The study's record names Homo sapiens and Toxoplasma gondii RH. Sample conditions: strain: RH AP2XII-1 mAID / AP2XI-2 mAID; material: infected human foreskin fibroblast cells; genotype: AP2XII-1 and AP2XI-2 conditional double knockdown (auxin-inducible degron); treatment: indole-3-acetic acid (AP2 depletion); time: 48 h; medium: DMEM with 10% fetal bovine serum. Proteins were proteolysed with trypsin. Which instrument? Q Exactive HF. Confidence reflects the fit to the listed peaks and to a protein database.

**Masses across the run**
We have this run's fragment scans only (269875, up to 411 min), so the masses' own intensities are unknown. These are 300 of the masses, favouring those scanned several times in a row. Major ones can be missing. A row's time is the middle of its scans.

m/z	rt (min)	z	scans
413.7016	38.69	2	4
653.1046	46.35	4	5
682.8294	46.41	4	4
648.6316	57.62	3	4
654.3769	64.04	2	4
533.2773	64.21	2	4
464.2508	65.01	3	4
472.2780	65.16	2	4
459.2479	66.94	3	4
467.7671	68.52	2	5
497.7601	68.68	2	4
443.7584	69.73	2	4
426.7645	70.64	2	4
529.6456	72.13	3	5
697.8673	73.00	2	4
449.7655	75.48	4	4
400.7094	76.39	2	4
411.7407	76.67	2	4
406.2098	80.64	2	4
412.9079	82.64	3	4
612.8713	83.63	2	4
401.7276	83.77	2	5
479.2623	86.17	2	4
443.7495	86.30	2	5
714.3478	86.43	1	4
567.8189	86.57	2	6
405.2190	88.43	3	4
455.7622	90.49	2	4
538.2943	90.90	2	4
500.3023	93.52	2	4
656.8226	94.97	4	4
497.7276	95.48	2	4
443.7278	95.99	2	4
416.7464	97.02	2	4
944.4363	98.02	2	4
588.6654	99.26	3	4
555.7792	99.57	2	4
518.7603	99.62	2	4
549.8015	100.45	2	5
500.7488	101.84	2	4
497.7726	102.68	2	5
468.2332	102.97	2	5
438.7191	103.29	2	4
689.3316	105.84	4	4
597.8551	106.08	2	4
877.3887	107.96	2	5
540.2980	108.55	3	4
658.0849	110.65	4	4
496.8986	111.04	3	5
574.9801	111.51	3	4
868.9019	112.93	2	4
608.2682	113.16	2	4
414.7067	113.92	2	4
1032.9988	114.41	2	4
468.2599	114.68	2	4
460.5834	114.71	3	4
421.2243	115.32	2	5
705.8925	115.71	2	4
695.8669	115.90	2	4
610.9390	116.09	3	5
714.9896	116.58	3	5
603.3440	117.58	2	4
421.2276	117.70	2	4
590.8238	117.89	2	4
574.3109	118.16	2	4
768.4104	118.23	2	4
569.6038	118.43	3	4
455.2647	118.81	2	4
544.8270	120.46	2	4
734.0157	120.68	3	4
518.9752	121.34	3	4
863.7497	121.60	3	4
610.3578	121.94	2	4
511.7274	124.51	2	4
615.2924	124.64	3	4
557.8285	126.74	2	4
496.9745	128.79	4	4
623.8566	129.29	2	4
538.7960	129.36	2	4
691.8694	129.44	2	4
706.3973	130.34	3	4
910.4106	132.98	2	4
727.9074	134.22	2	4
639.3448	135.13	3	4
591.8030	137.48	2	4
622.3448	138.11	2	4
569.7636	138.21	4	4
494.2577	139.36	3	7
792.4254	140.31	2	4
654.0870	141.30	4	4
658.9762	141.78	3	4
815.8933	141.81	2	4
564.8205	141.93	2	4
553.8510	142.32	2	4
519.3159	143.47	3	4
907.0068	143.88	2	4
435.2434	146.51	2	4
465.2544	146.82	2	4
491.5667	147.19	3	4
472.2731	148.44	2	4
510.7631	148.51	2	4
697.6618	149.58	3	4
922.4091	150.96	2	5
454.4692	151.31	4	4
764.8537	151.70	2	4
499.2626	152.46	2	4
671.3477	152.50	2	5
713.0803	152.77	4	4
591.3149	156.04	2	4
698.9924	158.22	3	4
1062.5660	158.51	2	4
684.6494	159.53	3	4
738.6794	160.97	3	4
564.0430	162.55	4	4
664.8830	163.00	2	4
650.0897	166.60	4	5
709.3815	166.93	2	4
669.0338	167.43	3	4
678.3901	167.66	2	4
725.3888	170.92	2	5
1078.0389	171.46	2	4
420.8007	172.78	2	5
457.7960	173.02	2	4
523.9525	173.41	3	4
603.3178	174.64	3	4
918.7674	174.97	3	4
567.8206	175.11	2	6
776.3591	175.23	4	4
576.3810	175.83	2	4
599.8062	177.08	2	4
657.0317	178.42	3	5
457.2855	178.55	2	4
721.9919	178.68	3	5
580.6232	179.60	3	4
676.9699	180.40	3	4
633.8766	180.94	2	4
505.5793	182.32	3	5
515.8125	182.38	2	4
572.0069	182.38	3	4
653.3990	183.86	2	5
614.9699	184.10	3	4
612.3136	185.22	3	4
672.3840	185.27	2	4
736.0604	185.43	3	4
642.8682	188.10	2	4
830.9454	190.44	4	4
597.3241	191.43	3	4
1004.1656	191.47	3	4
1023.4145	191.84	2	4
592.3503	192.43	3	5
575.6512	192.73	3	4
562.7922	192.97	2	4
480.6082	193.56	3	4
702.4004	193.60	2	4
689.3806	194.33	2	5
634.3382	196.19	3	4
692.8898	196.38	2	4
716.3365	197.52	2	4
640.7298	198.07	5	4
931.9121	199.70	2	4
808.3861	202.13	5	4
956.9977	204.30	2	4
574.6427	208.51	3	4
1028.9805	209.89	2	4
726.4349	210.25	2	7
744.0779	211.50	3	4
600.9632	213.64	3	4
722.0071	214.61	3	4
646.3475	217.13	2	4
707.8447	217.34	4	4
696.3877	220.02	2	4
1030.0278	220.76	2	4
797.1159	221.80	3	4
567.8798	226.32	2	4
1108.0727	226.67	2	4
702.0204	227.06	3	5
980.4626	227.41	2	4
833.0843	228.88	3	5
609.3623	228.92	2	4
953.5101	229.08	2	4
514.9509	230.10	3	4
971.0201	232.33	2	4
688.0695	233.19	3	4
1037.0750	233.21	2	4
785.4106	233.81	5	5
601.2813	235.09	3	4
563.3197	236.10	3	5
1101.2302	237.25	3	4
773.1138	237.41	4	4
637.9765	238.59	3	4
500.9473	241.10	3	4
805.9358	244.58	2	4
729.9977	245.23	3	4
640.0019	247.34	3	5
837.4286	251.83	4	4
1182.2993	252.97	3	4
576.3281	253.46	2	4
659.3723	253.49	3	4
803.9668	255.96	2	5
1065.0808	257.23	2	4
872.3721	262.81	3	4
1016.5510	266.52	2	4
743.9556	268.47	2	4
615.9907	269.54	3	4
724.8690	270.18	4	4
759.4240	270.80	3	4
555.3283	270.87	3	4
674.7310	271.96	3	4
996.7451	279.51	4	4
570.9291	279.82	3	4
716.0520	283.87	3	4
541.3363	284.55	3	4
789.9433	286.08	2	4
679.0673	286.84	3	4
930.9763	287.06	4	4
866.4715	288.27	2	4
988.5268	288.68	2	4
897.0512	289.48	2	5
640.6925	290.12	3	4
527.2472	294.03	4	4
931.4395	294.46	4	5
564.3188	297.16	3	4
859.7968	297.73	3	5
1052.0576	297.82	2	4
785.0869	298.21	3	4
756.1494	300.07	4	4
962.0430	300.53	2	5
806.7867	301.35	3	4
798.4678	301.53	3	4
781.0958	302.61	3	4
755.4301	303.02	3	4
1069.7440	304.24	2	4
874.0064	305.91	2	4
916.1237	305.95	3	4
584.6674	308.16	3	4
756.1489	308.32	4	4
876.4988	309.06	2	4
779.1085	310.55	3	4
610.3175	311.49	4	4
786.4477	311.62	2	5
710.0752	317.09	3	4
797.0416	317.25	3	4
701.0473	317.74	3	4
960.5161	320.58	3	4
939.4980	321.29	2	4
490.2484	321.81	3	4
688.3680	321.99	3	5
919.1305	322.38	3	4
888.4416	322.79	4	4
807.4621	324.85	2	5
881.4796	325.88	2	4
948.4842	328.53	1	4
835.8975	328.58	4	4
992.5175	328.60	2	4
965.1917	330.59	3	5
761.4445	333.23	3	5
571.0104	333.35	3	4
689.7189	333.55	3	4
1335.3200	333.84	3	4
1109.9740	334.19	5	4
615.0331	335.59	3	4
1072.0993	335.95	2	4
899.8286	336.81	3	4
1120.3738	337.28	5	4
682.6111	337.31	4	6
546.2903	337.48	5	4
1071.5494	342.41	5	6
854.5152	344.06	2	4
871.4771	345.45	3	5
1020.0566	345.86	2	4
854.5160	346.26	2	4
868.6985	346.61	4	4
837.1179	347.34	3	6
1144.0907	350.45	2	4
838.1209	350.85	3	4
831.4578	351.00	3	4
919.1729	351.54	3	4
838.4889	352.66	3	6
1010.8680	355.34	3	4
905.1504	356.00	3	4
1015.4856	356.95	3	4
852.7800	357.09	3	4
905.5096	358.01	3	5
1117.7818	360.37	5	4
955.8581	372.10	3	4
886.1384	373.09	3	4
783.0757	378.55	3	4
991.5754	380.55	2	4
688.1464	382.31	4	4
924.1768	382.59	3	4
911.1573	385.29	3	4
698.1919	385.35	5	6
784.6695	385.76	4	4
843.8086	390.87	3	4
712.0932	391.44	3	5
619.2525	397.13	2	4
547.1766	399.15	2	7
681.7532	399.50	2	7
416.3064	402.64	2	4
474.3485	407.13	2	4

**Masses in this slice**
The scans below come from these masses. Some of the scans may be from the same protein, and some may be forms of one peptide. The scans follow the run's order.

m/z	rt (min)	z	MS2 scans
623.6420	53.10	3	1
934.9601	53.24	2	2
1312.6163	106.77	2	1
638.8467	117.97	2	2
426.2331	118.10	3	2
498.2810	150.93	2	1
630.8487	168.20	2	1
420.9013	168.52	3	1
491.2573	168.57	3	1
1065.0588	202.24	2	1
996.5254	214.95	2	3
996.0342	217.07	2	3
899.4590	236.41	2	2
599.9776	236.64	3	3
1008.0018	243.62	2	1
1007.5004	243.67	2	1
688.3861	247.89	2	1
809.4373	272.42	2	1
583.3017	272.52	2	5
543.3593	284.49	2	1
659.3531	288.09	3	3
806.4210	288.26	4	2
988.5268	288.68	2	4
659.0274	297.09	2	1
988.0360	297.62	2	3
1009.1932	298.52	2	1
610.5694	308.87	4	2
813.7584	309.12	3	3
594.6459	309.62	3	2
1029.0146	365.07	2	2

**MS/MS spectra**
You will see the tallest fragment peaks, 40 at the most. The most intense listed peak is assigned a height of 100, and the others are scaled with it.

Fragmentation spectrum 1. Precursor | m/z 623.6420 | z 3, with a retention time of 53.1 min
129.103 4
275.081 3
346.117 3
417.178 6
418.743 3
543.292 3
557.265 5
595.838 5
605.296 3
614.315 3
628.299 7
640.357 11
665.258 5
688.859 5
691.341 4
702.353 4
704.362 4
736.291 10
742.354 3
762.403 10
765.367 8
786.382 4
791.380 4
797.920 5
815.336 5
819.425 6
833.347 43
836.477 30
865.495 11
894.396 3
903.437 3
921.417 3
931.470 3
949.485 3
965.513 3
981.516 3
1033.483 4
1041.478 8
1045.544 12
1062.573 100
First choice: NC[+57.0215]AFGEKPEPVNTHLR
Confidence: 0.99
Protein: 40S ribosomal protein S15, putative (BN1205_034990, B9PSN8, Toxoplasma gondii)
Identified fragments: y9 at 1062.573 | y7 at 836.477 | y9-NH3 at 1045.544 | y5 at 640.357 | y13²⁺ at 762.403 | y12²⁺ at 688.859 | y14²⁺ at 797.920 | y10²⁺ at 595.838 | b2 at 275.081 | y8 at 965.513 | y7²⁺ at 418.743 | b3 at 346.117

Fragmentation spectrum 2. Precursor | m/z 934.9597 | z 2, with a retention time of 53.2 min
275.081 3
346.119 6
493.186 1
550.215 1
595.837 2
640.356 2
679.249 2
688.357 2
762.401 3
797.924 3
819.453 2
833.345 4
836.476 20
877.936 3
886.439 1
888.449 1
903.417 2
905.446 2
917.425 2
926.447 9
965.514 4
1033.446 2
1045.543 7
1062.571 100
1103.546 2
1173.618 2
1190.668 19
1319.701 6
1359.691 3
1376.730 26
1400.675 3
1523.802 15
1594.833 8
Same neutral mass as scan 1, in a different charge state and at about the same time. The peaks in common include that scan's b3, y5, y7, y8, y9, y10²⁺, y13²⁺ and y14²⁺.
First choice: NC[+57.0215]AFGEKPEPVNTHLR
Confidence: 0.99
Protein: 40S ribosomal protein S15, putative (BN1205_034990, B9PSN8, Toxoplasma gondii)
Identified fragments: y9 at 1062.571 | y12 at 1376.730 | y7 at 836.476 | y10 at 1190.668 | y13 at 1523.802 | precursor-NH3²⁺ at 926.447 | y14 at 1594.833 | y9-NH3 at 1045.543 | y11 at 1319.701 | b3 at 346.119 | y8 at 965.514 | b2 at 275.081 | y14²⁺ at 797.924 | y15²⁺ at 877.936 | y13²⁺ at 762.401 | y12-NH3 at 1359.691 | y7-NH3 at 819.453 | y5 at 640.356 | b9 at 1033.446 | b6 at 679.249 | y10²⁺ at 595.837 | b4 at 493.186 | b5 at 550.215

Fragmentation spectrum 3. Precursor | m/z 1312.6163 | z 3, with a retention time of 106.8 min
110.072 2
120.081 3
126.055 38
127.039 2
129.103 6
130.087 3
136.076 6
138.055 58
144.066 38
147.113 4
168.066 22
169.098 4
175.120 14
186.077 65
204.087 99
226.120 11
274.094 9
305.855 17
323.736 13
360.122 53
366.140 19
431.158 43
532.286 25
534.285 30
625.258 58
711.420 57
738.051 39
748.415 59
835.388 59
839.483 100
First choice: unidentified

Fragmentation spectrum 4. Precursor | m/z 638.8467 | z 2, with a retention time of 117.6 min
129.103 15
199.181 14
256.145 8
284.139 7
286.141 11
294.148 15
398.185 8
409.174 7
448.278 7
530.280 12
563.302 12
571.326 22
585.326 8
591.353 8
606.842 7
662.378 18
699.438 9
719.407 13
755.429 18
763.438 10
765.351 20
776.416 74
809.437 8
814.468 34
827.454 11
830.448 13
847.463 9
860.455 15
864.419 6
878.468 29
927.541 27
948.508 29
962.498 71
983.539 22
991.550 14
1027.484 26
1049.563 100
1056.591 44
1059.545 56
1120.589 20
First choice: GVELDKLLDM[+15.9949]K
Confidence: 0.99
Protein: 40S ribosomal protein S15, putative (BN1205_034990, B9PSN8, Toxoplasma gondii)
Identified fragments: y9-CH4SO at 1056.591 | y7-CH4SO at 814.468 | y7 at 878.468 | b9 at 983.539 | y9 at 1120.589 | b7 at 755.429 | y2 at 294.148 | y7-H2O at 860.455 | a2 at 129.103 | y8 at 991.550 | b3 at 286.141 | y6 at 763.438 | y6-CH4SO at 699.438 | y3 at 409.174 | precursor-CH4SO²⁺ at 606.842

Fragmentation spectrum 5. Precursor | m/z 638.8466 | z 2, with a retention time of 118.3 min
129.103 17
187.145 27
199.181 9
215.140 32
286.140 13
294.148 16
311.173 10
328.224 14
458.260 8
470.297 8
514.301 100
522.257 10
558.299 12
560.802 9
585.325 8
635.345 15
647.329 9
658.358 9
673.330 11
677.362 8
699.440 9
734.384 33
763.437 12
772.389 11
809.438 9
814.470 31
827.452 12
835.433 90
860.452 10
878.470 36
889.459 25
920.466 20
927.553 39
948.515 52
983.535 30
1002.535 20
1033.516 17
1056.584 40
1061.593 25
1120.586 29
Same precursor as scan 4. The peaks in common include scan 4's b3, b9, y2, y6, y7 and y9.
First choice: GVELDKLLDM[+15.9949]K
Confidence: 0.99
Protein: 40S ribosomal protein S15, putative (BN1205_034990, B9PSN8, Toxoplasma gondii)
Identified fragments: y8-CH4SO at 927.553 | y7 at 878.470 | y7-CH4SO at 814.470 | b9 at 983.535 | y9 at 1120.586 | a2 at 129.103 | y2 at 294.148 | y5 at 635.345 | b3 at 286.140 | y6 at 763.437 | y7-H2O at 860.452 | y4 at 522.257 | y6-CH4SO at 699.440 | y9²⁺ at 560.802 | y4-CH4SO at 458.260 | int LDKL at 470.297
Probably mixed in: TLLLTGYPNVGK, 2+, precursor 638.37. Ions: b2 at 215.140 | b3 at 328.224 | y5 at 514.301 | y6 at 677.362 | y7 at 734.384 | y8 at 835.433 | y9 at 948.515 | y10 at 1061.593

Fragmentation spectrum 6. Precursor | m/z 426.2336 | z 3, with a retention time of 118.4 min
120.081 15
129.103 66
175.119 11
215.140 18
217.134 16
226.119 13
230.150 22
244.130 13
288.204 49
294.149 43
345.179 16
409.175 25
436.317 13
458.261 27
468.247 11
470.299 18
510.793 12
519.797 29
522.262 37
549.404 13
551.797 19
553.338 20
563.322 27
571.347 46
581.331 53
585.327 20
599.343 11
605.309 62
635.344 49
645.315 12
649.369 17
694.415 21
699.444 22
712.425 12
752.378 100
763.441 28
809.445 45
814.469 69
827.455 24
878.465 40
The same neutral mass as scan 4, in a different charge state. Shared peaks include scan 4's y2, y3, y6 and y7.
First choice: GVELDKLLDM[+15.9949]K
Confidence: 0.99
Protein: 40S ribosomal protein S15, putative (BN1205_034990, B9PSN8, Toxoplasma gondii)
Identified fragments: y7-CH4SO at 814.469 | a2 at 129.103 | y5 at 635.344 | y5-CH4SO at 571.347 | y2 at 294.149 | y7 at 878.465 | y4 at 522.262 | y6 at 763.441 | y4-CH4SO at 458.261 | y3 at 409.175 | y6-CH4SO at 699.444 | y2-CH4SO at 230.150 | y9-H2O²⁺ at 551.797 | int LDKL at 470.299 | y3-CH4SO at 345.179

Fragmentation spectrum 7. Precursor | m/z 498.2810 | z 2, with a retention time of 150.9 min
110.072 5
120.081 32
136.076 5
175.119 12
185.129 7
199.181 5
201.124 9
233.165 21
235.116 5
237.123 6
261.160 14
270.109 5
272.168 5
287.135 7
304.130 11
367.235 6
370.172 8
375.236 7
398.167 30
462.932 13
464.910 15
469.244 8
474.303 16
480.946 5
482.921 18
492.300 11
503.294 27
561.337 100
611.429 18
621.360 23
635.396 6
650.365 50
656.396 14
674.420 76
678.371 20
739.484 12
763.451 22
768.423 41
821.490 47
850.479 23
First choice: SSFLSVLSR
Confidence: 0.99
Protein: Cap-specific mRNA (nucleoside-2'-O-)-methyltransferase 2 (BN1205_029110, B9QMY3, Toxoplasma gondii)
Identified fragments: y5 at 561.337 | y6 at 674.420 | y7 at 821.490 | immonium F at 120.081 | int FL-CO at 233.165 | y4 at 474.303 | int FL at 261.160 | y1 at 175.119 | b3-H2O at 304.130 | int LS at 201.124 | y3 at 375.236 | y5-H2O²⁺ at 272.168

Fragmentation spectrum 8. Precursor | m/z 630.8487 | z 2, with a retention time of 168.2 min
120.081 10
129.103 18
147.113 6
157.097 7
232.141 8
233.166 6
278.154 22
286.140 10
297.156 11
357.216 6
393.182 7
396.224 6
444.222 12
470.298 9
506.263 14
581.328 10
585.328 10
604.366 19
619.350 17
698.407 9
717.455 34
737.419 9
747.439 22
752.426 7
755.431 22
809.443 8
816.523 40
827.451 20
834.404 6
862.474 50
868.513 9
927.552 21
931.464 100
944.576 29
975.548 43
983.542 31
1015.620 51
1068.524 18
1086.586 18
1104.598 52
Compared with scan 5, this peptide measures about 16.00 Da lighter. Shared peaks include scan 5's b3 and b9. Shifted by that mass: scan 5's y2 to 278.154, y4 to 506.263, y5 to 619.350, y6 to 747.439, y7 to 862.474.
First choice: GVELDKLLDMK
Confidence: 0.99
Protein: 40S ribosomal protein S15, putative (BN1205_034990, B9PSN8, Toxoplasma gondii)
Identified fragments: y9 at 1104.598 | y7 at 862.474 | y8 at 975.548 | b9 at 983.542 | y2 at 278.154 | b7 at 755.431 | y6 at 747.439 | y9-H2O at 1086.586 | a2 at 129.103 | y5 at 619.350 | y4 at 506.263 | b3 at 286.140 | b8 at 868.513 | b7-H2O at 737.419 | int LDKL at 470.298 | y3 at 393.182 | b2 at 157.097 | int LDK at 357.216 | y1 at 147.113
Probably mixed in: FPAQVLTAALTK, 2+, precursor 630.37. Ions: b4 at 444.222 | y6 at 604.366 | y7 at 717.455 | y8 at 816.523 | y9 at 944.576 | y10 at 1015.620

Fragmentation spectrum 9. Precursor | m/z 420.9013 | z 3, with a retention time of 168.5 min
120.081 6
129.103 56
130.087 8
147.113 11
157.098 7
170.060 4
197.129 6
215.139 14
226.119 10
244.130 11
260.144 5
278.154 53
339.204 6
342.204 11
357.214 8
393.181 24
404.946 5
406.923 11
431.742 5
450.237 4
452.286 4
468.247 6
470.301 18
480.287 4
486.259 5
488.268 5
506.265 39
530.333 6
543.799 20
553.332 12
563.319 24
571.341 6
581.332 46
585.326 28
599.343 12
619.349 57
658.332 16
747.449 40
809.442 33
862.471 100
Same neutral mass as scan 8, at another charge and at about the same time. The peaks in common include scan 8's b2, y1, y2, y3, y4, y5, y6 and y7.
First choice: GVELDKLLDMK
Confidence: 0.99
Protein: 40S ribosomal protein S15, putative (BN1205_034990, B9PSN8, Toxoplasma gondii)
Identified fragments: y7 at 862.471 | y5 at 619.349 | a2 at 129.103 | y2 at 278.154 | y6 at 747.449 | y4 at 506.265 | y3 at 393.181 | y9-H2O²⁺ at 543.799 | int LDKL at 470.301 | int VEL at 342.204 | y1 at 147.113 | int DK at 244.130 | y1-NH3 at 130.087 | int LDK at 357.214 | b2 at 157.098 | int ELDK at 486.259 | y2-H2O at 260.144 | y7²⁺ at 431.742

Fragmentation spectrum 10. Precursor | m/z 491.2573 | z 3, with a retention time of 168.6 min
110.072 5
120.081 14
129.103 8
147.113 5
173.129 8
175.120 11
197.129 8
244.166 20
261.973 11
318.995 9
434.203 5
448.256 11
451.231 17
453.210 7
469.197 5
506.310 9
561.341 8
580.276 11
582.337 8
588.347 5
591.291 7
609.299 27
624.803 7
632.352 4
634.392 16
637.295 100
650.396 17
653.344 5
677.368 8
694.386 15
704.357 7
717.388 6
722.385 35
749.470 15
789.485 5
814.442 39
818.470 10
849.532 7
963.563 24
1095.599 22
First choice: GVSHLDLLGEFER
Confidence: 0.99
Protein: Cap-specific mRNA (nucleoside-2'-O-)-methyltransferase 2 (BN1205_029110, B9QMY3, Toxoplasma gondii)
Identified fragments: y5 at 637.295 | b7 at 722.385 | b6 at 609.299 | y3 at 451.231 | a7 at 694.386 | immonium F at 120.081 | y1 at 175.120 | y4 at 580.276 | a2 at 129.103 | int SHLD at 453.210 | b6-H2O at 591.291 | immonium H at 110.072 | y3-NH3 at 434.203

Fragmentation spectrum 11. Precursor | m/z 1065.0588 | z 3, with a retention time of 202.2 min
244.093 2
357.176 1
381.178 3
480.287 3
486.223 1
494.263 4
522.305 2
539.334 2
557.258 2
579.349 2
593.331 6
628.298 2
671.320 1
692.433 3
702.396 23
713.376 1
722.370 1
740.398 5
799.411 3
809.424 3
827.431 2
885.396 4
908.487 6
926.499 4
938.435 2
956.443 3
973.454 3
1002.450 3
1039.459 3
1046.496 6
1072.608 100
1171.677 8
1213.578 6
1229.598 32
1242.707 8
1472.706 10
First choice: no peptide assigned

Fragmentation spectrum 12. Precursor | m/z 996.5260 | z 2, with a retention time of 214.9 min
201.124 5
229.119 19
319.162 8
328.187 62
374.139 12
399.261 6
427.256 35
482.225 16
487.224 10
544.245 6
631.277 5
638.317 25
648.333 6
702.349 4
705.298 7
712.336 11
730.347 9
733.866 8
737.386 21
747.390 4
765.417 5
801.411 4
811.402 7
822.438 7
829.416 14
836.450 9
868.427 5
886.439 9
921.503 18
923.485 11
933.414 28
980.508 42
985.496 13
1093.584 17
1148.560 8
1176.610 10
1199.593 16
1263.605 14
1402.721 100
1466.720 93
First choice: DLVVVPEM[+15.9949]IGSVVGVYN[+0.9840]GK
Confidence: 0.90
Protein: 40S ribosomal protein S15, putative (BN1205_034990, B9PSN8, Toxoplasma gondii)
Identified fragments: y14-CH4SO at 1402.721 | y14 at 1466.720 | b3 at 328.187 | y10 at 980.508 | b4 at 427.256 | y6 at 638.317 | y7 at 737.386 | b2 at 229.119 | y11 at 1093.584 | y4 at 482.225 | int PEM[+15.9949] at 374.139 | y9 at 923.485 | int PEM[+15.9949]I at 487.224 | y8 at 836.450 | y14²⁺ at 733.866 | y3 at 319.162 | int PEM[+15.9949]IG at 544.245 | a4 at 399.261 | a2 at 201.124 | int PEM[+15.9949]IGS at 631.277

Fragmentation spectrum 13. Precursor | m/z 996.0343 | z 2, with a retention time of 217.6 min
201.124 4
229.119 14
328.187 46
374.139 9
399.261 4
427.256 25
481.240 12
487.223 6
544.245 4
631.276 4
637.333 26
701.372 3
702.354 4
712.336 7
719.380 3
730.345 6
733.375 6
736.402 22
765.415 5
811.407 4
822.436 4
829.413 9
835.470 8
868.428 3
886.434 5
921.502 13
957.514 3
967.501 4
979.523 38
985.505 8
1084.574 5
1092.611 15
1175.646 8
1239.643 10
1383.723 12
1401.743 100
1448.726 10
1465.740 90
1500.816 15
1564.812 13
Against scan 12, this peptide measures about 0.98 Da lighter. The peaks in common include that scan's b2, b3 and b4. Moved by the same mass: that scan's y4 to 481.240, y6 to 637.333, y7 to 736.402, y8 to 835.470, y10 to 979.523.
First choice: DLVVVPEM[+15.9949]IGSVVGVYNGK
Confidence: 0.99
Protein: 40S ribosomal protein S15, putative (BN1205_034990, B9PSN8, Toxoplasma gondii)
Identified fragments: y14-CH4SO at 1401.743 | y14 at 1465.740 | b3 at 328.187 | y10 at 979.523 | y6 at 637.333 | b4 at 427.256 | y7 at 736.402 | y15-CH4SO at 1500.816 | y11 at 1092.611 | b2 at 229.119 | y15 at 1564.812 | y4 at 481.240 | y14-NH3 at 1448.726 | y12 at 1239.643 | int PEM[+15.9949] at 374.139 | y8 at 835.470 | y12-CH4SO at 1175.646 | y14²⁺ at 733.375 | int PEM[+15.9949]I at 487.223 | a2 at 201.124 | int PEM[+15.9949]IG at 544.245 | a4 at 399.261 | int PEM[+15.9949]IGS at 631.276 | y7-NH3 at 719.380 | y14-CH4SO²⁺ at 701.372

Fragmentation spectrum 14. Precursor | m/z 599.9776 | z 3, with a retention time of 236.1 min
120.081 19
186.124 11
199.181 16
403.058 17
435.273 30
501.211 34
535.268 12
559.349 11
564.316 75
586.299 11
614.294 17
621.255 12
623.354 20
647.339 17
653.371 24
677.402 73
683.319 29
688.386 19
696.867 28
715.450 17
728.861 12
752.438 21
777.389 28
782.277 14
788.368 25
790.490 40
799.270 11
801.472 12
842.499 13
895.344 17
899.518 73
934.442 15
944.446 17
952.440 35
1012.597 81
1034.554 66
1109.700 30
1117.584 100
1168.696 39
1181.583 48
First choice: LLDM[+15.9949]KM[+15.9949]EDLLELFR
Confidence: 0.99
Protein: 40S ribosomal protein S15, putative (BN1205_034990, B9PSN8, Toxoplasma gondii)
Identified fragments: y4 at 564.316 | y5 at 677.402 | y8 at 1034.554 | y9 at 1181.583 | y6 at 790.490 | y3 at 435.273 | y11-CH4SO²⁺ at 696.867 | immonium F at 120.081 | b8-CH4SO at 944.446 | a2 at 199.181 | y11²⁺ at 728.861

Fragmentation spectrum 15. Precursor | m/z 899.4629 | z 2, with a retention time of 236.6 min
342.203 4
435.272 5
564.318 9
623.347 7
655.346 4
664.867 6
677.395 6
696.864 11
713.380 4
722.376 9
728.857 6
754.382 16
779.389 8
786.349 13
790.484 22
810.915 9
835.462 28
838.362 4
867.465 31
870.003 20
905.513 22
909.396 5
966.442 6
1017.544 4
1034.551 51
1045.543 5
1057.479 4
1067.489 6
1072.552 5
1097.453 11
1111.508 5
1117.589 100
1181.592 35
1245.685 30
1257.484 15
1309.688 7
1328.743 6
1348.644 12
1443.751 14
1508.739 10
Same neutral mass as scan 14, in a different charge state and at about the same time. Recurring here: that scan's y3, y4, y5, y6, y8, y9 and y11²⁺.
First choice: LLDM[+15.9949]KM[+15.9949]EDLLELFR
Confidence: 0.99
Protein: 40S ribosomal protein S15, putative (BN1205_034990, B9PSN8, Toxoplasma gondii)
Identified fragments: y9-CH4SO at 1117.589 | y8 at 1034.551 | y9 at 1181.592 | precursor-CH4SO²⁺ at 867.465 | y10-CH4SO at 1245.685 | y7 at 905.513 | y6 at 790.484 | y11-CH4SO²⁺ at 696.864 | y4 at 564.318 | y10 at 1309.688 | y10-CH4SO²⁺ at 623.347 | y5 at 677.395 | y11²⁺ at 728.857 | y3 at 435.272 | b3 at 342.203 | y10²⁺ at 655.346

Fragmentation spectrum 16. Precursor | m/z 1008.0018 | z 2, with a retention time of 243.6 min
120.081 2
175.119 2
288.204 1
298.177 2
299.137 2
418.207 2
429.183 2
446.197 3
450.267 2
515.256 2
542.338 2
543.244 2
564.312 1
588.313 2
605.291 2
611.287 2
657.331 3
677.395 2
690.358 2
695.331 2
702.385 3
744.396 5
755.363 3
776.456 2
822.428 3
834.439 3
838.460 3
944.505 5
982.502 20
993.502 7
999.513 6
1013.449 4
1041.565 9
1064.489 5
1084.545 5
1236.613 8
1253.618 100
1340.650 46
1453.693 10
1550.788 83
First choice: QTSFPLSPSSPSSFFELR picked at isotope +1
Confidence: 0.90
Protein: Cap-specific mRNA (nucleoside-2'-O-)-methyltransferase 2 (BN1205_029110, B9QMY3, Toxoplasma gondii)
Identified fragments: y11 at 1253.618 | y14 at 1550.788 | y12 at 1340.650 | y8 at 982.502 | b6-NH3 at 657.331 | immonium F at 120.081 | int PLS at 298.177 | b3-H2O at 299.137 | int PSSPSS at 543.244 | y1 at 175.119 | y2 at 288.204 | y4 at 564.312

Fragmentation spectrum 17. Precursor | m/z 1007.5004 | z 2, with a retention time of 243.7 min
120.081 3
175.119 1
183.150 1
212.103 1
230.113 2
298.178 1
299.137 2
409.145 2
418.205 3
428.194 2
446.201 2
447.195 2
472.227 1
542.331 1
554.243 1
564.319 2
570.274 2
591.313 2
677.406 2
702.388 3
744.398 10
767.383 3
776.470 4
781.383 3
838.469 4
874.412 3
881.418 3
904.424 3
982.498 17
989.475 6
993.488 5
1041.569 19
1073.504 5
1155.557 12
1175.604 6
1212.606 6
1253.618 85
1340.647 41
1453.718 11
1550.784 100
First choice: QTSFPLSPSSPSSFFELR
Confidence: 0.90
Protein: Cap-specific mRNA (nucleoside-2'-O-)-methyltransferase 2 (BN1205_029110, B9QMY3, Toxoplasma gondii)
Identified fragments: y14 at 1550.784 | y11 at 1253.618 | y12 at 1340.647 | y8 at 982.498 | y13 at 1453.718 | y6-NH3 at 781.383 | y14-NH3²⁺ at 767.383 | immonium F at 120.081 | b4-H2O at 446.201 | b3-H2O at 299.137 | b2 at 230.113 | y4 at 564.319 | y10-NH3²⁺ at 570.274 | y1 at 175.119 | b2-H2O at 212.103 | int PLS at 298.178

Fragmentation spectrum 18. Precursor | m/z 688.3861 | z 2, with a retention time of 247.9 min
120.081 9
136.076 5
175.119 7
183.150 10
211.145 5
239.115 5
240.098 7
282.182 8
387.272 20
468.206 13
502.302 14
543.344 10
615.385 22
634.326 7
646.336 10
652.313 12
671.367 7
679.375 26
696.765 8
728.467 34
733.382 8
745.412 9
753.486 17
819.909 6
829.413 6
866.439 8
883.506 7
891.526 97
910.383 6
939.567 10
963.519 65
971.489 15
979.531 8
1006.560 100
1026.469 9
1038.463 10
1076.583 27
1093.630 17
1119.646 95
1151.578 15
First choice: QQLDYLLDLVR
Confidence: 0.99
Protein: Transmembrane protein (BN1205_053860, A0A0F7UQ13, Toxoplasma gondii)
Identified fragments: y8 at 1006.560 | y7 at 891.526 | y9 at 1119.646 | y6 at 728.467 | precursor-H2O²⁺ at 679.375 | y5 at 615.385 | y3 at 387.272 | b8-H2O at 971.489 | y4 at 502.302 | b4-NH3 at 468.206 | y1 at 175.119 | b2-NH3 at 240.098 | b2-H2O at 239.115 | immonium Y at 136.076

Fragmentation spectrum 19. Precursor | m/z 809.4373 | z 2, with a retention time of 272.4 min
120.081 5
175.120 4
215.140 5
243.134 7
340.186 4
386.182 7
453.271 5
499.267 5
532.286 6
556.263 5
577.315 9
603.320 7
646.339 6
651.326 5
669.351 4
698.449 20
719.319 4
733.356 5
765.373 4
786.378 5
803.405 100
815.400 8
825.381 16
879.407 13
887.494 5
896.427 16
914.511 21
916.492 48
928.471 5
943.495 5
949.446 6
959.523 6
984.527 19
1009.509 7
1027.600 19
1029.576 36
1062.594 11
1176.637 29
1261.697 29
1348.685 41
First choice: LGVGDFLLPEASPFR
Confidence: 0.99
Protein: Cap-specific mRNA (nucleoside-2'-O-)-methyltransferase 2 (BN1205_029110, B9QMY3, Toxoplasma gondii)
Identified fragments: y7 at 803.405 | y8 at 916.492 | y12 at 1348.685 | y9 at 1029.576 | y10 at 1176.637 | y5 at 577.315 | y11²⁺ at 646.339 | int LLPE at 453.271 | immonium F at 120.081 | y7-NH3 at 786.378 | y1 at 175.120 | int LPE at 340.186

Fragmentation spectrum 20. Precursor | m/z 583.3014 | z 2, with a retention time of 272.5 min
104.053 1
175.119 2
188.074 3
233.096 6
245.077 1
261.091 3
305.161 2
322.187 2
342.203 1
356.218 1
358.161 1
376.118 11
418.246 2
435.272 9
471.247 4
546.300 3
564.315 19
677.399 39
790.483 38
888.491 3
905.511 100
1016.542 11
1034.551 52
Compared with scan 14, this peptide measures about 632.32 Da lighter. Recurring here: that scan's y3, y4, y5, y6 and y8.
First choice: MEDLLELFR
Confidence: 0.99
Protein: 40S ribosomal protein S15, putative (BN1205_034990, B9PSN8, Toxoplasma gondii)
Identified fragments: y7 at 905.511 | y8 at 1034.551 | y5 at 677.399 | y6 at 790.483 | y4 at 564.315 | b3 at 376.118 | y8-H2O at 1016.542 | y3 at 435.272 | a2 at 233.096 | int EDLL at 471.247 | b2 at 261.091 | y7-NH3 at 888.491 | y4-H2O at 546.300 | y2-NH3 at 305.161 | y3-NH3 at 418.246 | y2 at 322.187 | y1 at 175.119 | immonium M at 104.053 | int EDL at 358.161 | int ED at 245.077 | int LLE at 356.218 | int DLL at 342.203

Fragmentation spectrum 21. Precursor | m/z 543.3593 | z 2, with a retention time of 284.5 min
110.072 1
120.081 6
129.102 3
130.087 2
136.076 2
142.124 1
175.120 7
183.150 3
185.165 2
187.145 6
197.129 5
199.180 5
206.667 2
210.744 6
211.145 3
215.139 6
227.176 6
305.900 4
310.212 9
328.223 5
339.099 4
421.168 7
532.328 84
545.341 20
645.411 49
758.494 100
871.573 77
First choice: LTILIPIFR
Confidence: 0.99
Protein: Transmembrane protein (BN1205_053860, A0A0F7UQ13, Toxoplasma gondii)
Identified fragments: y6 at 758.494 | y4 at 532.328 | y7 at 871.573 | y5 at 645.411 | b3-H2O at 310.212 | y1 at 175.120 | int IL at 227.176 | b2 at 215.139 | a2 at 187.145 | immonium F at 120.081 | int IL-CO at 199.180 | b2-H2O at 197.129 | b3 at 328.223 | int IP-CO at 183.150 | int IP at 211.145

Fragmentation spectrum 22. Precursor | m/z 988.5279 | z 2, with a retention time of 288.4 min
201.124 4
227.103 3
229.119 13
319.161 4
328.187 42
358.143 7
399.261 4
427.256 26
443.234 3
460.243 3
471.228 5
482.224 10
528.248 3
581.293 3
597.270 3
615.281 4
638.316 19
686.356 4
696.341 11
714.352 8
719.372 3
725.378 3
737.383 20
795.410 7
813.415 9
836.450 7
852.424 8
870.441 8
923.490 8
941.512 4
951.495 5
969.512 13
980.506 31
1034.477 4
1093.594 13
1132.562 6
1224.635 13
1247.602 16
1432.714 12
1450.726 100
Compared with scan 12, the neutral mass is about 16.00 Da lighter. The peaks in common include scan 12's y3, y4, y6, y7, y8, y9, y10 and y11. Moved by the same mass: that scan's y14 to 1450.726.
First choice: DLVVVPEMIGSVVGVYN[+0.9840]GK
Confidence: 0.95
Protein: 40S ribosomal protein S15, putative (BN1205_034990, B9PSN8, Toxoplasma gondii)
Identified fragments: y14 at 1450.726 | b3 at 328.187 | y10 at 980.506 | b4 at 427.256 | y7 at 737.383 | y6 at 638.316 | y11 at 1093.594 | y12 at 1224.635 | b2 at 229.119 | y14-H2O at 1432.714 | y4 at 482.224 | y9 at 923.490 | y8 at 836.450 | int PEM at 358.143 | int PEMI at 471.228 | y3 at 319.161 | a2 at 201.124 | int PEMIGS at 615.281 | a4 at 399.261 | int PEMIG at 528.248 | y5 at 581.293 | int PE at 227.103

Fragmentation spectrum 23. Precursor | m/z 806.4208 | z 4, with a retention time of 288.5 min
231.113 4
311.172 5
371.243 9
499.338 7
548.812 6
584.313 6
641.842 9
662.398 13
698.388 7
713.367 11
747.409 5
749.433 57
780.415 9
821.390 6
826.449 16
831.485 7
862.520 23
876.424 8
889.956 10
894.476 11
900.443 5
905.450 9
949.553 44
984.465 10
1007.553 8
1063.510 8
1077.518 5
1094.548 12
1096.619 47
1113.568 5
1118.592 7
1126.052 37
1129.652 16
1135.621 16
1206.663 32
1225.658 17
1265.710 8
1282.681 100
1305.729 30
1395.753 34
First choice: QFINVEIKPEM[+15.9949]VGYYLGEFSISYKPVR
Confidence: 0.99
Protein: 40S ribosomal protein S15, putative (BN1205_034990, B9PSN8, Toxoplasma gondii)
Identified fragments: y11 at 1282.681 | y6 at 749.433 | y9 at 1096.619 | y8 at 949.553 | y19²⁺ at 1126.052 | y12 at 1395.753 | y7 at 862.520 | y10 at 1225.658 | b7-H2O at 826.449 | y5 at 662.398 | b6-H2O at 713.367 | y15²⁺ at 889.956 | y11²⁺ at 641.842 | y3 at 371.243 | b15-H2O²⁺ at 905.450 | y12²⁺ at 698.388 | y4 at 499.338 | b5-H2O at 584.313 | y9²⁺ at 548.812 | y18²⁺ at 1077.518

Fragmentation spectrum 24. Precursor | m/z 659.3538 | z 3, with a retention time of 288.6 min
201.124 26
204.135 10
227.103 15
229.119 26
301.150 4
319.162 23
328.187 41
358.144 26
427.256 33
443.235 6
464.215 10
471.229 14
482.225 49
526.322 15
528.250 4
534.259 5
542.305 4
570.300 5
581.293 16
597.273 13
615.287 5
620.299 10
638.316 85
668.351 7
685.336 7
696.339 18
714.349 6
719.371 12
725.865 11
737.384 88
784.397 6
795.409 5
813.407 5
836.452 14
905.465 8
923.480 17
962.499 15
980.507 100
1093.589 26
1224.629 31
Same neutral mass as scan 22, in a different charge state and at about the same time. The peaks in common include scan 22's y5, y6, y7, y8, y9, y10, y11 and y12.
First choice: DLVVVPEMIGSVVGVYN[+0.9840]GK
Confidence: 0.99
Protein: 40S ribosomal protein S15, putative (BN1205_034990, B9PSN8, Toxoplasma gondii)
Identified fragments: y10 at 980.507 | y7 at 737.384 | y6 at 638.316 | y4 at 482.225 | b3 at 328.187 | b4 at 427.256 | y12 at 1224.629 | a2 at 201.124 | y11 at 1093.589 | int PEM at 358.144 | b2 at 229.119 | y3 at 319.162 | y9 at 923.480 | y5 at 581.293 | b5 at 526.322 | y10-H2O at 962.499 | int PE at 227.103 | int PEMI at 471.229 | y8 at 836.452 | y14²⁺ at 725.865 | y4-H2O at 464.215 | y2 at 204.135 | int PEMIG at 528.250 | y3-H2O at 301.150

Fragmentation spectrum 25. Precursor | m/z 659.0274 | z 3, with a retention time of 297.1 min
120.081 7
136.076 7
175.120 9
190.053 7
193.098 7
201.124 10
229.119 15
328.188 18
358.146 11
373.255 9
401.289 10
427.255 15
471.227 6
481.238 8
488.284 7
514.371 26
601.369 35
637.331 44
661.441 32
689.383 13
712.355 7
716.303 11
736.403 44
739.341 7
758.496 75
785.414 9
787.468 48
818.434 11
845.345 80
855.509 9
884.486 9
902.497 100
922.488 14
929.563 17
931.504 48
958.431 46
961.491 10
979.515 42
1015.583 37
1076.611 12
Relative to scan 24, the neutral mass is about 0.98 Da lighter. Shared peaks include scan 24's b2, b3 and b4. Shifted by that mass: that scan's y4 to 481.238, y6 to 637.331, y7 to 736.403, y9 to 922.488, y10 to 979.515.
First choice: DLVVVPEMIGSVVGVYNGK
Confidence: 0.90
Protein: 40S ribosomal protein S15, putative (BN1205_034990, B9PSN8, Toxoplasma gondii)
Identified fragments: y7 at 736.403 | y6 at 637.331 | y10 at 979.515 | b3 at 328.188 | b4 at 427.255 | b2 at 229.119 | y9 at 922.488 | y8-NH3 at 818.434 | int PEM at 358.146 | y10-H2O at 961.491 | a2 at 201.124 | y4 at 481.238 | immonium Y at 136.076 | int PEMI at 471.227

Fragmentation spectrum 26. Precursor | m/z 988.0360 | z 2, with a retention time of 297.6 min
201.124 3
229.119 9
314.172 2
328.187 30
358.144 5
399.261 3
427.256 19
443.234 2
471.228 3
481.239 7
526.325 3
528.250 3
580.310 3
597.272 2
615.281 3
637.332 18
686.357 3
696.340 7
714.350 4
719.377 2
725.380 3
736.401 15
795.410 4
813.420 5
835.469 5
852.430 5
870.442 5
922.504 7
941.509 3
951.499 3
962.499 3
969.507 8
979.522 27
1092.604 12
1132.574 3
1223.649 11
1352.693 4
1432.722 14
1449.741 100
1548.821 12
The same neutral mass as scan 25, at another charge. The peaks in common include scan 25's b2, b3, b4, y4, y6, y7, y9 and y10.
First choice: DLVVVPEMIGSVVGVYNGK
Confidence: 0.99
Protein: 40S ribosomal protein S15, putative (BN1205_034990, B9PSN8, Toxoplasma gondii)
Identified fragments: y14 at 1449.741 | b3 at 328.187 | y10 at 979.522 | b4 at 427.256 | y6 at 637.332 | y7 at 736.401 | y14-NH3 at 1432.722 | y15 at 1548.821 | y11 at 1092.604 | y12 at 1223.649 | b2 at 229.119 | y4 at 481.239 | y9 at 922.504 | y8 at 835.469 | int PEM at 358.144 | y13 at 1352.693 | y14²⁺ at 725.380 | int PEMI at 471.228 | a4 at 399.261 | a2 at 201.124 | int PEMIGS at 615.281 | b5 at 526.325 | y10-NH3 at 962.499 | int PEMIG at 528.250 | y5 at 580.310 | y7-NH3 at 719.377

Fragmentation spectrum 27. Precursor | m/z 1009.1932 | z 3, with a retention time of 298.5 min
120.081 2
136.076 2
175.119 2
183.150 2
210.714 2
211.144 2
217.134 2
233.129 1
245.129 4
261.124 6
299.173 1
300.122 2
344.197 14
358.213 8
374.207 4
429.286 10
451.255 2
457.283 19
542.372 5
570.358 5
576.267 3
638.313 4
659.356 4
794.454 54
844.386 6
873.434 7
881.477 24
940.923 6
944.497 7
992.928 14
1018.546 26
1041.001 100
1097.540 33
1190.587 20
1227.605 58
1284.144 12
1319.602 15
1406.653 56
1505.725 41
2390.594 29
First choice: LPFVLPYLPSDYLVSEGDHSPPSPVAAR picked at isotope +2
Confidence: 0.90
Protein: Cap-specific mRNA (nucleoside-2'-O-)-methyltransferase 2 (BN1205_029110, B9QMY3, Toxoplasma gondii)
Identified fragments: y20²⁺ at 1041.001 | y23²⁺ at 1227.605 | y14 at 1406.653 | y8 at 794.454 | y15 at 1505.725 | y21²⁺ at 1097.540 | y10 at 1018.546 | y9 at 881.477 | y12 at 1190.587 | b4 at 457.283 | int PFV at 344.197 | y24²⁺ at 1284.144 | a4 at 429.286 | b3 at 358.213 | int PY at 261.124 | a5 at 542.372 | b5 at 570.358 | int PF at 245.129 | int LPY at 374.207 | int PSDYL at 576.267 | immonium F at 120.081 | b2 at 211.144 | int PF-CO at 217.134 | immonium Y at 136.076 | a2 at 183.150 | int PSD at 300.122 | y1 at 175.119 | int PY-CO at 233.129

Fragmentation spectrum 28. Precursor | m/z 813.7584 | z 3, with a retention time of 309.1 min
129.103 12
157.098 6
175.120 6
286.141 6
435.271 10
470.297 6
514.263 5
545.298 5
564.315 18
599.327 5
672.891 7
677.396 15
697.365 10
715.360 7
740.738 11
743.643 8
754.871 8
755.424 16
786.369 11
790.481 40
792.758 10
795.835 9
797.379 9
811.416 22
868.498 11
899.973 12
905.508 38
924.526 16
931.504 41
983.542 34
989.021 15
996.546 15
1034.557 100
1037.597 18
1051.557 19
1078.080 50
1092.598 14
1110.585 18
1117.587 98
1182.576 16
Against scan 15, this peptide measures about 641.34 Da heavier. Recurring here: that scan's y3, y4, y5, y6, y7 and y8. Shifted by that mass: scan 15's b3 to 983.542 (b9 here).
First choice: GVELDKLLDM[+15.9949]KM[+15.9949]EDLLELFR
Confidence: 0.99
Protein: 40S ribosomal protein S15, putative (BN1205_034990, B9PSN8, Toxoplasma gondii)
Identified fragments: y8 at 1034.557 | y9-CH4SO at 1117.587 | y6 at 790.481 | y7 at 905.508 | b9 at 983.542 | y4 at 564.315 | b7 at 755.424 | y5 at 677.396 | a2 at 129.103 | b8 at 868.498 | y12²⁺ at 786.369 | y3 at 435.271 | int LDKL at 470.297 | b3 at 286.141 | b2 at 157.098 | y1 at 175.120

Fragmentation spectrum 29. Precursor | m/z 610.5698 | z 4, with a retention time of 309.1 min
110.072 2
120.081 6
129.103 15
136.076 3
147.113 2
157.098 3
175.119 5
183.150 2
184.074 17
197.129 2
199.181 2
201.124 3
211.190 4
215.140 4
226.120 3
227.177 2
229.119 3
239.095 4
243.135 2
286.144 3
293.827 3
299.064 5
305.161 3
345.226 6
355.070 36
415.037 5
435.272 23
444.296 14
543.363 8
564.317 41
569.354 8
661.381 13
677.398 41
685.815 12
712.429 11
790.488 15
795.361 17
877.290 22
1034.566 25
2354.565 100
Same neutral mass as scan 28, in a different charge state and at about the same time. Shared peaks include that scan's b2, b3, y1, y3, y4, y5, y6 and y8.
First choice: GVELDKLLDM[+15.9949]KM[+15.9949]EDLLELFR
Confidence: 0.90
Protein: 40S ribosomal protein S15, putative (BN1205_034990, B9PSN8, Toxoplasma gondii)
Identified fragments: y5 at 677.398 | y4 at 564.317 | y8 at 1034.566 | y3 at 435.272 | a2 at 129.103 | y6 at 790.488 | immonium F at 120.081 | y1 at 175.119 | b2 at 157.098 | y2-NH3 at 305.161 | b3 at 286.144

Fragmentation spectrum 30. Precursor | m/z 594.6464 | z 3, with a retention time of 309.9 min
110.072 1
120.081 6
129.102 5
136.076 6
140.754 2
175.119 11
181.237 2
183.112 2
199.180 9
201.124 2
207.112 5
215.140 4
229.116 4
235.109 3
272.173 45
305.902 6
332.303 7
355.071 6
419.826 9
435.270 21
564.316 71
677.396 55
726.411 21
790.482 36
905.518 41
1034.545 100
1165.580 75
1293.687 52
Compared with scan 14, this peptide measures about 15.99 Da lighter. Recurring here: scan 14's y3, y4, y5, y6 and y8. Moved by the same mass: that scan's y9 to 1165.580.
First choice: LLDM[+15.9949]KMEDLLELFR
Confidence: 0.90
Alternative assignments: LLDMKM[+15.9949]EDLLELFR - 0.05
The site of the modification is ambiguous.
Protein: 40S ribosomal protein S15, putative (BN1205_034990, B9PSN8, Toxoplasma gondii)
Identified fragments (best match): y8 at 1034.545 | y9 at 1165.580 | y4 at 564.316 | y5 at 677.396 | y10 at 1293.687 | y7 at 905.518 | y6 at 790.482 | y3 at 435.270 | y1 at 175.119 | a2 at 199.180 | immonium F at 120.081 | int LD at 229.116 | int LD-CO at 201.124

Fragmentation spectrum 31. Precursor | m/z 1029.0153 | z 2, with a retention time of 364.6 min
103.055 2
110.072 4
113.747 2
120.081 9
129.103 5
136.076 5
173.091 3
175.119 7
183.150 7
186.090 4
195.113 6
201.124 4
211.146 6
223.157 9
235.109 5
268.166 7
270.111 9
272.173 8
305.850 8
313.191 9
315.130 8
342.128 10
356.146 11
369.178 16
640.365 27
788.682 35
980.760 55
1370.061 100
First choice: MSHPDYRM[+15.9949]NLRPLGTPR
Confidence: 0.45
Alternative assignments: M[+15.9949]SHPDYRMNLRPLGTPR - 0.15; something unlisted - 0.40
The site of the modification is ambiguous.
Protein: DIS3-like exonuclease 2 (DIS3L2, Q8IYB7, Homo sapiens), if the peptide is right
Identified fragments (best match): y6 at 640.365 | b3 at 356.146 | y2 at 272.173 | y1 at 175.119 | immonium Y at 136.076 | immonium H at 110.072

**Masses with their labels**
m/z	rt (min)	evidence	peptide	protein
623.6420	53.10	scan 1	NC[+57.0215]AFGEKPEPVNTHLR	40S ribosomal protein S15, putative (B9PSN8)
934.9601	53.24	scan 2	NC[+57.0215]AFGEKPEPVNTHLR	40S ribosomal protein S15, putative (B9PSN8)
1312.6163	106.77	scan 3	unassigned	-
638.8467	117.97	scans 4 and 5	GVELDKLLDM[+15.9949]K	40S ribosomal protein S15, putative (B9PSN8)
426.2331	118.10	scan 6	GVELDKLLDM[+15.9949]K	40S ribosomal protein S15, putative (B9PSN8)
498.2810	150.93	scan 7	SSFLSVLSR	Cap-specific mRNA (nucleoside-2'-O-)-methyltransferase 2 (B9QMY3)
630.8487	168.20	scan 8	GVELDKLLDMK	40S ribosomal protein S15, putative (B9PSN8)
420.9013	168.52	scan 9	GVELDKLLDMK	40S ribosomal protein S15, putative (B9PSN8)
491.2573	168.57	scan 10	GVSHLDLLGEFER	Cap-specific mRNA (nucleoside-2'-O-)-methyltransferase 2 (B9QMY3)
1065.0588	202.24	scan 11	unassigned	-
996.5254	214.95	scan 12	DLVVVPEM[+15.9949]IGSVVGVYN[+0.9840]GK	40S ribosomal protein S15, putative (B9PSN8)
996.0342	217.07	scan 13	DLVVVPEM[+15.9949]IGSVVGVYNGK	40S ribosomal protein S15, putative (B9PSN8)
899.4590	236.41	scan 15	LLDM[+15.9949]KM[+15.9949]EDLLELFR	40S ribosomal protein S15, putative (B9PSN8)
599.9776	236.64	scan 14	LLDM[+15.9949]KM[+15.9949]EDLLELFR	40S ribosomal protein S15, putative (B9PSN8)
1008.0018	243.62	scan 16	QTSFPLSPSSPSSFFELR picked at isotope +1	Cap-specific mRNA (nucleoside-2'-O-)-methyltransferase 2 (B9QMY3)
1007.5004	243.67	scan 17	QTSFPLSPSSPSSFFELR	Cap-specific mRNA (nucleoside-2'-O-)-methyltransferase 2 (B9QMY3)
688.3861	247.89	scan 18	QQLDYLLDLVR	Transmembrane protein (A0A0F7UQ13)
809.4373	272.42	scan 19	LGVGDFLLPEASPFR	Cap-specific mRNA (nucleoside-2'-O-)-methyltransferase 2 (B9QMY3)
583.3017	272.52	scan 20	MEDLLELFR	40S ribosomal protein S15, putative (B9PSN8)
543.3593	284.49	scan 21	LTILIPIFR	Transmembrane protein (A0A0F7UQ13)
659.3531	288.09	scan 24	DLVVVPEMIGSVVGVYN[+0.9840]GK	40S ribosomal protein S15, putative (B9PSN8)
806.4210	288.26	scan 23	QFINVEIKPEM[+15.9949]VGYYLGEFSISYKPVR	40S ribosomal protein S15, putative (B9PSN8)
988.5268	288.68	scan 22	DLVVVPEMIGSVVGVYN[+0.9840]GK	40S ribosomal protein S15, putative (B9PSN8)
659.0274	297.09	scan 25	DLVVVPEMIGSVVGVYNGK	40S ribosomal protein S15, putative (B9PSN8)
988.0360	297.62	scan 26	DLVVVPEMIGSVVGVYNGK	40S ribosomal protein S15, putative (B9PSN8)
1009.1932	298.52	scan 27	LPFVLPYLPSDYLVSEGDHSPPSPVAAR picked at isotope +2	Cap-specific mRNA (nucleoside-2'-O-)-methyltransferase 2 (B9QMY3)
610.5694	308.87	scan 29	GVELDKLLDM[+15.9949]KM[+15.9949]EDLLELFR	40S ribosomal protein S15, putative (B9PSN8)
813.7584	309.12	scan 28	GVELDKLLDM[+15.9949]KM[+15.9949]EDLLELFR	40S ribosomal protein S15, putative (B9PSN8)
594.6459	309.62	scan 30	LLDM[+15.9949]KMEDLLELFR (site uncertain)	40S ribosomal protein S15, putative (B9PSN8)
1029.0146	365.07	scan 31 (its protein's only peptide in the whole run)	MSHPDYRM[+15.9949]NLRPLGTPR (only a guess)	DIS3L2, if the peptide is right (rests on one peptide)

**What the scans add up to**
- Scans 1, 2, 4, 5, 6, 8, 9, 12, 13, 14, 15, 20, 22, 23, 24, 25, 26, 28, 29 and 30: 7 peptides of 40S ribosomal protein S15, putative (BN1205_034990, B9PSN8, Toxoplasma gondii). These scans cover residues 24-43 and 71-132 of its 150 residues.
- Scans 7, 10, 16, 17, 19 and 27: 5 peptides of Cap-specific mRNA (nucleoside-2'-O-)-methyltransferase 2 (BN1205_029110, B9QMY3, Toxoplasma gondii). These scans cover residues 386-394, 776-803, 965-977, 1018-1035 and 1321-1335 of its 1422 residues.
- Scans 18 and 21: 2 peptides of Transmembrane protein (BN1205_053860, A0A0F7UQ13, Toxoplasma gondii). These scans cover residues 13-23 and 568-576 of its 1517 residues.